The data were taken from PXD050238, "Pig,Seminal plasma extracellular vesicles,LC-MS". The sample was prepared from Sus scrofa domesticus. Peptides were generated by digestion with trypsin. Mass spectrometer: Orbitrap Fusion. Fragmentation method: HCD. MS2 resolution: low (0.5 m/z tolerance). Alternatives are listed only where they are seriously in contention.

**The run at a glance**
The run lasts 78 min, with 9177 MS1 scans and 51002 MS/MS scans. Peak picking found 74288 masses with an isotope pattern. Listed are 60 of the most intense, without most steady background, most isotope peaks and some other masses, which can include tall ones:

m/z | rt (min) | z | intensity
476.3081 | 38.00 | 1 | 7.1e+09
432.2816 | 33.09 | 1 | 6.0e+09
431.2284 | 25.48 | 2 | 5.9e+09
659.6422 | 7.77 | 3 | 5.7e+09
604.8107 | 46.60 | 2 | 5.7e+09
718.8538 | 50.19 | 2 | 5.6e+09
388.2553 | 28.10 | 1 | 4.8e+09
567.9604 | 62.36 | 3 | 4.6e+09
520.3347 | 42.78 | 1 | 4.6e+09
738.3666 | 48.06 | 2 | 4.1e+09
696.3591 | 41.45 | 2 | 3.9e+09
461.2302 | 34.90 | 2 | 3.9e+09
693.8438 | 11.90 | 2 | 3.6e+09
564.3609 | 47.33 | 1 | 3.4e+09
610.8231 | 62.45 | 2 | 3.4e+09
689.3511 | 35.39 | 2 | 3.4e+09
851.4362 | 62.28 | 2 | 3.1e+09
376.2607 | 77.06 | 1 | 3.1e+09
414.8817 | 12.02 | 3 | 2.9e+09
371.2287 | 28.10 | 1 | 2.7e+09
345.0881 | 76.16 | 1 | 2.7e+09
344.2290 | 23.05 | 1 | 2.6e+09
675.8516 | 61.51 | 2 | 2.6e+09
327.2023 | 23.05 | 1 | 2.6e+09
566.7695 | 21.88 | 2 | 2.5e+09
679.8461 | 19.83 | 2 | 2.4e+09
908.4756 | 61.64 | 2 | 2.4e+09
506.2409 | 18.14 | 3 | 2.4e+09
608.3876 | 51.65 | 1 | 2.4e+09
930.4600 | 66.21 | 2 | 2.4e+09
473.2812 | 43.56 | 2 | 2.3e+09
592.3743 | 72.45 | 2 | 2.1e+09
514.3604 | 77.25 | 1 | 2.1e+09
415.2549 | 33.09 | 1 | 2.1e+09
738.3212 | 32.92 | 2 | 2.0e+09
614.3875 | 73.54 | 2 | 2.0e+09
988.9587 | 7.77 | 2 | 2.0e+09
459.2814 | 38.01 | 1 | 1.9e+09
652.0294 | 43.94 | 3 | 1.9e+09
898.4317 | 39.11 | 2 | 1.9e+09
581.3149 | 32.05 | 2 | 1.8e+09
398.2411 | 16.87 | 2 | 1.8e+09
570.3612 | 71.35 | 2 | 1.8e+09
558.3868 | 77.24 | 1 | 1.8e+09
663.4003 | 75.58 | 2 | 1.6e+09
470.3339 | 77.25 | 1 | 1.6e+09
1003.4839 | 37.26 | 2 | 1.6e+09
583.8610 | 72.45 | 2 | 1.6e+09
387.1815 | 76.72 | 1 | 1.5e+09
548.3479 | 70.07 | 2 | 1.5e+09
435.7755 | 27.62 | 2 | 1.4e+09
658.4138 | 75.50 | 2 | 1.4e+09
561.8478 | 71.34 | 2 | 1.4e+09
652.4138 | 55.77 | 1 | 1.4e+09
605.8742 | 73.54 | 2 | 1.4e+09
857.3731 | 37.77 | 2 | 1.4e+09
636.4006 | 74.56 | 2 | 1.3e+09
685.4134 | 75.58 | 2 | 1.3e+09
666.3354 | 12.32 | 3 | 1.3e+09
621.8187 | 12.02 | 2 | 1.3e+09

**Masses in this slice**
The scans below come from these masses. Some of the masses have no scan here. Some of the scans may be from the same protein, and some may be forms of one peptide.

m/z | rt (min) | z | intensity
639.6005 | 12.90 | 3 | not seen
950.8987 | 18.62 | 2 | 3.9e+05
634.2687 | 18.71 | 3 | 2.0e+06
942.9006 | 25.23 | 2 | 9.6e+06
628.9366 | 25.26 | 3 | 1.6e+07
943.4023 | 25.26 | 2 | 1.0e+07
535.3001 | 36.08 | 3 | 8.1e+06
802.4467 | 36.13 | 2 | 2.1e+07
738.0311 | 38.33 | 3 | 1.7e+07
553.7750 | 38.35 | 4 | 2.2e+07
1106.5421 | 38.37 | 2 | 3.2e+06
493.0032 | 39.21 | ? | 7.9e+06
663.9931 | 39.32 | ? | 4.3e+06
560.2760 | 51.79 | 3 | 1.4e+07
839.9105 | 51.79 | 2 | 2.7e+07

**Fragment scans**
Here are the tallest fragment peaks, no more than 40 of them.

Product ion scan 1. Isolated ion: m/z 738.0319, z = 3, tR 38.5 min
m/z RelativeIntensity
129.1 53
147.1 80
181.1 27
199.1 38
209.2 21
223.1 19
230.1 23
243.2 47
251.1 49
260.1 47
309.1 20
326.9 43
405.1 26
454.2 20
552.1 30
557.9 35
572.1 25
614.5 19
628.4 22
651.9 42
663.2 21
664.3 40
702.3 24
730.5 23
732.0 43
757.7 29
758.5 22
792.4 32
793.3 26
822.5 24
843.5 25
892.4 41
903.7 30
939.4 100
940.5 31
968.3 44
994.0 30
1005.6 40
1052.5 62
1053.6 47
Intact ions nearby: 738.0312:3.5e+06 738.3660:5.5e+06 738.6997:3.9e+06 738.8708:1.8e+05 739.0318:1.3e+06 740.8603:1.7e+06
What each peak is:
- 939.4: y7
- 147.1: y1
- 1052.5: y8
- 129.1: y1-H2O
- 243.2: y2-NH3
- 1053.6: y8 isotope
- 260.1: y2
- 732.0: prec-H2O^3+
- 651.9: y10^2+
- 892.4: b8-H2O
- 664.3: y5
- 199.1: a2
- 792.4: y6
- 940.5: y7 isotope
- 994.0: y16^2+
- 757.7: y12^2+
- 702.3: b12-H2O^2+ or b12-NH3^2+
- 628.4: b11-H2O^2+
- 209.2: b2-H2O
Rank 1: EPTQNKPDLHLFQC[Carbamidomethyl]DEIK (near certain)
Protein: Epidermal growth factor receptor kinase substrate 8 (EPS8, A0A4X1V8B5)

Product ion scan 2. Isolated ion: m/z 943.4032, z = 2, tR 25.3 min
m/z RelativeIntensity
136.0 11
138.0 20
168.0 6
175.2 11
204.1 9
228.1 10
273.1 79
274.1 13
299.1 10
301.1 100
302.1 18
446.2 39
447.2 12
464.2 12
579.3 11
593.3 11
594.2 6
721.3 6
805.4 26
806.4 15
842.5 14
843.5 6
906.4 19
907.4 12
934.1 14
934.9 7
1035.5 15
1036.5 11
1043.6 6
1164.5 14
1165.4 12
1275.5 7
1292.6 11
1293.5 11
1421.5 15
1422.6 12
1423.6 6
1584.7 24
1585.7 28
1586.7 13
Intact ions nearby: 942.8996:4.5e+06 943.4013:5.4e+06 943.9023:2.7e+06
What each peak is:
- 301.1: b2
- 273.1: a2
- 446.2: b3-H2O
- 1585.7: y13 isotope
- 805.4: y7
- 1584.7: y13
- 906.4: y8
- 1421.5: y12
- 1035.5: y9
- 806.4: y7 isotope
- 934.1: prec-H2O^2+
- 1164.5: y10
- 1422.6: y12 isotope
- 464.2: b3
- 447.2: b3-H2O isotope
- 1165.4: y10 isotope
- 907.4: y8 isotope
- 136.0: Y immonium
- 1292.6: y11
- 579.3: y5
- 1293.5: y11 isotope
- 593.3: b4
- 1036.5: y9 isotope
- 175.2: y1
- 228.1: y2-H2O
- 299.1: y3-H2O
- 1275.5: y11-NH3
- 721.3: b5
Rank 1: HYYEQEETPEMMAAR via the M+1 peak (near certain)
Protein: Epidermal growth factor receptor kinase substrate 8 (EPS8, A0A4X1V8B5)

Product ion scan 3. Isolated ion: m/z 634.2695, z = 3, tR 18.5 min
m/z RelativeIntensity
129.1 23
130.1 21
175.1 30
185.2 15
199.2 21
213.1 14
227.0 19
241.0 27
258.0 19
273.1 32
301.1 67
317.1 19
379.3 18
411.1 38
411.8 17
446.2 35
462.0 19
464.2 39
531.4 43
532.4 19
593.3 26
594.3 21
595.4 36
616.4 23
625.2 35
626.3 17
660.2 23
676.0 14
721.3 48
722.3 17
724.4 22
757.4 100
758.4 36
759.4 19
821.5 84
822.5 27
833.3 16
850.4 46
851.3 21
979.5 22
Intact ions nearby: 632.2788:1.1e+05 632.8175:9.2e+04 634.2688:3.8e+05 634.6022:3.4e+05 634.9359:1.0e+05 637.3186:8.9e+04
What each peak is:
- 821.5: y7
- 301.1: b2
- 721.3: b5
- 850.4: b6
- 464.2: b3
- 411.1: y7^2+
- 595.4: y5
- 446.2: b3-H2O
- 273.1: a2
- 175.1: y1
- 822.5: y7 isotope
- 593.3: b4
- 724.4: y6
- 979.5: b7
- 851.3: b6 isotope
- 462.0: y8^2+
- 317.1: y3
- 722.3: b5 isotope
- 833.3: b6-NH3
Rank 1: HYYEQEETPEM[Oxidation]MAAR (toss-up); alternatively HYYEQEETPEMM[Oxidation]AAR (toss-up)
These differ only in where the modification sits.
Protein: Epidermal growth factor receptor kinase substrate 8 (EPS8, A0A4X1V8B5)

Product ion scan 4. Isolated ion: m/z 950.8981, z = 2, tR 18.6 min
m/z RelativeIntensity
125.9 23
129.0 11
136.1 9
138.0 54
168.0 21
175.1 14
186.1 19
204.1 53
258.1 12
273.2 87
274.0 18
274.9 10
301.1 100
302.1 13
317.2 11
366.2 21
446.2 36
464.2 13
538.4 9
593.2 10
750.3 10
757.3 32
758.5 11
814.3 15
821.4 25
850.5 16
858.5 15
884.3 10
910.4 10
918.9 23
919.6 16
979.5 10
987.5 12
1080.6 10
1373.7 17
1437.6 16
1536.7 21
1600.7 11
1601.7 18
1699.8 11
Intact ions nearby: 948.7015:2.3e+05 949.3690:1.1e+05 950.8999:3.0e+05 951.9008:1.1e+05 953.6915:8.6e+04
What each peak is:
- 301.1: b2
- 273.2: a2
- 446.2: b3-H2O
- 821.4: y7
- 850.5: b6
- 1437.6: y12
- 175.1: y1
- 464.2: b3
- 317.2: y3
- 1600.7: y13
- 593.2: b4
- 1080.6: b8
- 136.1: Y immonium
Rank 1: HYYEQEETPEM[Oxidation]MAAR (very likely); alternatively HYYEQEETPEMM[Oxidation]AAR (long shot)
These differ only in where the modification sits.
Protein: Epidermal growth factor receptor kinase substrate 8 (EPS8, A0A4X1V8B5)

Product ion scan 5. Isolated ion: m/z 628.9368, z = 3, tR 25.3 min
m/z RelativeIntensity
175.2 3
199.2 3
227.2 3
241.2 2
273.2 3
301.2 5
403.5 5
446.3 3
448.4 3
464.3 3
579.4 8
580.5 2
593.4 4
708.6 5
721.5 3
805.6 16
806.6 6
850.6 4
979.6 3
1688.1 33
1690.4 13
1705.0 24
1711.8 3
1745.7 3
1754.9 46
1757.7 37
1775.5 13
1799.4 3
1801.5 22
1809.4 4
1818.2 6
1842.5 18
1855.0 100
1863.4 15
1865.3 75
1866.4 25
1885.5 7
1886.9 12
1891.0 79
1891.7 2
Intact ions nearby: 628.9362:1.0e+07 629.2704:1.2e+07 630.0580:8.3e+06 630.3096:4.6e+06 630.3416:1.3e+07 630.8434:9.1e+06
Compared with scan 4, the neutral mass is about 15.99 Da lighter. Recurring here: that scan's b2, b3, b4, b6 and y1. Moved by the same mass: scan 4's y7 to 805.6.
What each peak is:
- 805.6: y7
- 579.4: y5
- 806.6: y7 isotope
- 403.5: y7^2+
- 301.2: b2
- 708.6: y6
- 850.6: b6
- 593.4: b4
- 721.5: b5
- 446.3: b3-H2O
- 448.4: y4
- 464.3: b3
- 273.2: a2
- 979.6: b7
- 175.2: y1
Rank 1: HYYEQEETPEMMAAR (very likely)
Protein: Epidermal growth factor receptor kinase substrate 8 (EPS8, A0A4X1V8B5)

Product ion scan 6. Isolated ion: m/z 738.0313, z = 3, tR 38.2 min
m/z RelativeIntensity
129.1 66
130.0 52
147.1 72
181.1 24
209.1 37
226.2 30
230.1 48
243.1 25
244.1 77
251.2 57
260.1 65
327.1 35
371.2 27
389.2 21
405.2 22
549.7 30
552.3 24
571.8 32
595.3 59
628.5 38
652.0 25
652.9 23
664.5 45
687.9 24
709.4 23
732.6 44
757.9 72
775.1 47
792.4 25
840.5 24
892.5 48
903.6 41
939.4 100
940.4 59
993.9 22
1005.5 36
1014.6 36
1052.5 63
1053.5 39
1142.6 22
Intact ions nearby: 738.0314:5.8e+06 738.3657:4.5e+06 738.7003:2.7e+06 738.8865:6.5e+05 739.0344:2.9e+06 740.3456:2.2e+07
Same precursor as scan 1 and at about the same time. Shared peaks include that scan's y1, y2, y6, y7, y8, y12^2+ and y16^2+.
What each peak is:
- 939.4: y7
- 757.9: y12^2+
- 147.1: y1
- 129.1: y1-H2O
- 260.1: y2
- 1052.5: y8
- 940.4: y7 isotope
- 595.3: y9^2+
- 775.1: b13^2+
- 1053.5: y8 isotope
- 628.5: b11-H2O^2+
- 209.1: b2-H2O
- 571.8: b10-H2O^2+
- 371.2: y3-H2O
- 243.1: y2-NH3
- 652.0: y10^2+ or b16^3+
- 792.4: y6
- 552.3: b5-H2O
- 709.4: y11^2+
- 1142.6: b10-H2O
- 993.9: y16^2+
- 389.2: y3
Rank 1: EPTQNKPDLHLFQC[Carbamidomethyl]DEIK (near certain)
Protein: Epidermal growth factor receptor kinase substrate 8 (EPS8, A0A4X1V8B5)

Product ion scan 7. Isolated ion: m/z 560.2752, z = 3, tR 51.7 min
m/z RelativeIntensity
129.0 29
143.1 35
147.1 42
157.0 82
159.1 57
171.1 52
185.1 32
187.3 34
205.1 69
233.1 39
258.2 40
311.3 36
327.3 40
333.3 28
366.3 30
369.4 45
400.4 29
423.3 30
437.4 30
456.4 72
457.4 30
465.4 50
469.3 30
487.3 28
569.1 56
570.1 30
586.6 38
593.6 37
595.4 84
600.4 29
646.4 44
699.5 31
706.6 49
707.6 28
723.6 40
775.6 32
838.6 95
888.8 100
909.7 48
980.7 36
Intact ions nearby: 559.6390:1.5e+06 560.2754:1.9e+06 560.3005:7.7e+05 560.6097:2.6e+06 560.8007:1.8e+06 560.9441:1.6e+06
What each peak is:
- 838.6: y7
- 595.4: y5
- 159.1: W immonium
- 909.7: y8
- 723.6: y6
- 586.6: b6
- 980.7: y9
- 699.5: b7
- 423.3: y3
- 400.4: a4
Rank 1: VAAWSALAADQGDFEK (near certain)
Protein: Epidermal growth factor receptor kinase substrate 8 (EPS8, A0A4X1V8B5)

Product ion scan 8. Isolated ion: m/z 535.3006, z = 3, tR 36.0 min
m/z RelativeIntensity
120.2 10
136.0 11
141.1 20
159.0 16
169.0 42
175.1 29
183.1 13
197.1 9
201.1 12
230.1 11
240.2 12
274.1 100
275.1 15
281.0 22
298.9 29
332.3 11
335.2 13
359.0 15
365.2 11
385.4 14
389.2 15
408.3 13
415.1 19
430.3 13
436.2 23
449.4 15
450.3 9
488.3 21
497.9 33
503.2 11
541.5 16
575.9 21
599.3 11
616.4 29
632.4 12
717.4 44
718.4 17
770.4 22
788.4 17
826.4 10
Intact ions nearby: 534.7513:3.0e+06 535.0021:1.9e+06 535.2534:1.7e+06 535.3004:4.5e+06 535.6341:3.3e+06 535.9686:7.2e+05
What each peak is:
- 274.1: y2
- 717.4: y6
- 169.0: b2
- 175.1: y1
- 616.4: y5
- 436.2: b5
- 770.4: b9-H2O
- 575.9: y11-H2O^2+
- 488.3: y4
- 141.1: a2
- 788.4: b9
- 389.2: y3
- 335.2: b8-H2O^2+
- 240.2: b3
- 599.3: b13-H2O^2+ or y5-NH3
Rank 1: APAPVPPGTVTQVDVR (near certain)
Protein: Epidermal growth factor receptor kinase substrate 8 (EPS8, A0A4X1V8B5)

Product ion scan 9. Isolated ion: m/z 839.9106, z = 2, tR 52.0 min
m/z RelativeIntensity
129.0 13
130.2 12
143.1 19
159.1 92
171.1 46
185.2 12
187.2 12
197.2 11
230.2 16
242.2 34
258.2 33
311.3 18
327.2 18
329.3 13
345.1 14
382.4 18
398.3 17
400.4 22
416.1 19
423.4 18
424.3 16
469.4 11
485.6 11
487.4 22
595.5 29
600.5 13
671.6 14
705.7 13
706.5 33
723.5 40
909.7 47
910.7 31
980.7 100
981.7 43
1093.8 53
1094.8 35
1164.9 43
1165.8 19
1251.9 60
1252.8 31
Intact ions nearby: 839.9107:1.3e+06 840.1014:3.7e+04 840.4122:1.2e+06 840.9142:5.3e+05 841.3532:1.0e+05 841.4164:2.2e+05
Same neutral mass as scan 7, in a different charge state and at about the same time. The peaks in common include that scan's y3, y5, y6, y8 and y9.
What each peak is:
- 980.7: y9
- 159.1: W immonium
- 1251.9: y12
- 1093.8: y10
- 909.7: y8
- 171.1: b2
- 981.7: y9 isotope
- 1164.9: y11
- 723.5: y6
- 1094.8: y10 isotope
- 242.2: b3
- 910.7: y8 isotope
- 1252.8: y12 isotope
- 595.5: y5
- 400.4: a4
- 487.4: a5
- 143.1: a2
- 1165.8: y11 isotope
- 423.4: y3
- 671.6: a7
- 705.7: y6-H2O
Rank 1: VAAWSALAADQGDFEK (near certain)
Protein: Epidermal growth factor receptor kinase substrate 8 (EPS8, A0A4X1V8B5)

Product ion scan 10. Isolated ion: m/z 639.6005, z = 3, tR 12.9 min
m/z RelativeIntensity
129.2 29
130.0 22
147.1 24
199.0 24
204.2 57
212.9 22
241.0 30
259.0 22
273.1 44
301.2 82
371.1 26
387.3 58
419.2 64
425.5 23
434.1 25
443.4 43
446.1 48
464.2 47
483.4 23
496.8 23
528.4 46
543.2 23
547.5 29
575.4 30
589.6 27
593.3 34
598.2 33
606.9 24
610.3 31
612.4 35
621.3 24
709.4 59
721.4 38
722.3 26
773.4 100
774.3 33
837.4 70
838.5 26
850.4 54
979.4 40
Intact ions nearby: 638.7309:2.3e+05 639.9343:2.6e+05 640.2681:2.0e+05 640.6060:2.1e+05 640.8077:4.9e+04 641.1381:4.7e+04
Compared with scan 4, this peptide measures about 16.00 Da heavier. The peaks in common include that scan's b2, b4 and b6. Moved by the same mass: scan 4's y7 to 837.4.
What each peak is:
- 301.2: b2
- 837.4: y7
- 419.2: y7^2+
- 850.4: b6
- 464.2: b3 or y4
- 273.1: a2
- 979.4: b7
- 721.4: b5
- 593.3: b4
- 589.6: b9^2+
- 838.5: y7 isotope
Rank 1: HYYEQEETPEM[Oxidation]M[Oxidation]AAR (near certain)
Protein: Epidermal growth factor receptor kinase substrate 8 (EPS8, A0A4X1V8B5)

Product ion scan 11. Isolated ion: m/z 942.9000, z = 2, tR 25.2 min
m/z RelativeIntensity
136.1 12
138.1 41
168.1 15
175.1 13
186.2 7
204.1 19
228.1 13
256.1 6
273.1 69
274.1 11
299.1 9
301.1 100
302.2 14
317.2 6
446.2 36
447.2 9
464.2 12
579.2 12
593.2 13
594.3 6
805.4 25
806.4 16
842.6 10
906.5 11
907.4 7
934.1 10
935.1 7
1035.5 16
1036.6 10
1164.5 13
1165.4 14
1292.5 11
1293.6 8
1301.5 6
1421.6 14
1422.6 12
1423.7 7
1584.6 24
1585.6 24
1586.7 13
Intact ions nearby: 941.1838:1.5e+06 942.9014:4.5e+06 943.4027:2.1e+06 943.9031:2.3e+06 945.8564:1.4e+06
The same neutral mass as scan 5, at another charge and at about the same time. Recurring here: that scan's b2, b3, b4, y1, y5 and y7.
What each peak is:
- 301.1: b2
- 273.1: a2
- 446.2: b3-H2O
- 805.4: y7
- 1585.6: y13 isotope
- 1584.6: y13
- 806.4: y7 isotope
- 1035.5: y9
- 1421.6: y12
- 175.1: y1
- 228.1: y2-H2O
- 1164.5: y10
- 593.2: b4
- 1422.6: y12 isotope
- 579.2: y5
- 464.2: b3
- 136.1: Y immonium
- 906.5: y8
- 1292.5: y11
- 934.1: prec-H2O^2+
- 1036.6: y9 isotope
- 299.1: y3-H2O
- 447.2: b3-H2O isotope
- 1293.6: y11 isotope
- 907.4: y8 isotope
- 317.2: y3
- 594.3: b4 isotope
Rank 1: HYYEQEETPEMMAAR (near certain)
Protein: Epidermal growth factor receptor kinase substrate 8 (EPS8, A0A4X1V8B5)

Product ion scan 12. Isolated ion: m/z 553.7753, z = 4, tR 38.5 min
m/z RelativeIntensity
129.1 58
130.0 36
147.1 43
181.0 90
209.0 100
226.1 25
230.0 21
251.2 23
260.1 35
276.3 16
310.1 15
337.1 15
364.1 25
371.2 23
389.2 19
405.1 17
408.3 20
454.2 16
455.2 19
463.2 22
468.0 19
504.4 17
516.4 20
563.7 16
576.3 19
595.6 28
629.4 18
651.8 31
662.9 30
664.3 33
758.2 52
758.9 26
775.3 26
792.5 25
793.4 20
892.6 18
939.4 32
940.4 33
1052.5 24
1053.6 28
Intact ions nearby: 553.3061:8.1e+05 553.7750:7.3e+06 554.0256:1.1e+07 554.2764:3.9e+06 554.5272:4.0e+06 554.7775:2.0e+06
Same neutral mass as scan 6, at another charge and at about the same time. The peaks in common include scan 6's y1, y2, y3, y7, y8, y9^2+ and y12^2+.
What each peak is:
- 209.0: b2-H2O
- 129.1: y1-H2O
- 758.2: y12^2+
- 147.1: y1
- 260.1: y2
- 664.3: y5
- 939.4: y7
- 651.8: y10^2+
- 662.9: y16^3+
- 595.6: y9^2+
- 775.3: y6-NH3 or b13^2+
- 1052.5: y8
- 371.2: y3-H2O
- 389.2: y3
- 310.1: b3-H2O
Rank 1: EPTQNKPDLHLFQC[Carbamidomethyl]DEIK (near certain)
Protein: Epidermal growth factor receptor kinase substrate 8 (EPS8, A0A4X1V8B5)

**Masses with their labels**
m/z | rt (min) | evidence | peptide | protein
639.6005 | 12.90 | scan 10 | HYYEQEETPEM[Oxidation]M[Oxidation]AAR | EPS8
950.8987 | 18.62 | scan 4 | HYYEQEETPEM[Oxidation]MAAR (site uncertain) | EPS8
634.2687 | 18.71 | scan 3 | HYYEQEETPEM[Oxidation]MAAR (site uncertain) | EPS8
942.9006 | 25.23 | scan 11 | HYYEQEETPEMMAAR | EPS8
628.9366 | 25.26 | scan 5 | HYYEQEETPEMMAAR | EPS8
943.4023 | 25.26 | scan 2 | HYYEQEETPEMMAAR via the M+1 peak | EPS8
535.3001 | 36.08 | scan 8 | APAPVPPGTVTQVDVR | EPS8
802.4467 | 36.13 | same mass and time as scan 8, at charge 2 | APAPVPPGTVTQVDVR | EPS8
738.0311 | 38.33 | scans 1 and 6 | EPTQNKPDLHLFQC[Carbamidomethyl]DEIK | EPS8
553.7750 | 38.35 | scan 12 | EPTQNKPDLHLFQC[Carbamidomethyl]DEIK | EPS8
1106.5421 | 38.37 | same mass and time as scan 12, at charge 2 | EPTQNKPDLHLFQC[Carbamidomethyl]DEIK | EPS8
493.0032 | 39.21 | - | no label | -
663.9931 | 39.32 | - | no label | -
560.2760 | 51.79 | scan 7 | VAAWSALAADQGDFEK | EPS8
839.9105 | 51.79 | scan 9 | VAAWSALAADQGDFEK | EPS8

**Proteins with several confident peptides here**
- Scans 1, 2, 3, 4, 5, 6, 7, 8, 9, 10, 11 and 12: 4 peptides of Epidermal growth factor receptor kinase substrate 8 (EPS8, A0A4X1V8B5). These scans cover residues 171-188, 231-246, 249-264 and 267-281 of its 835 residues.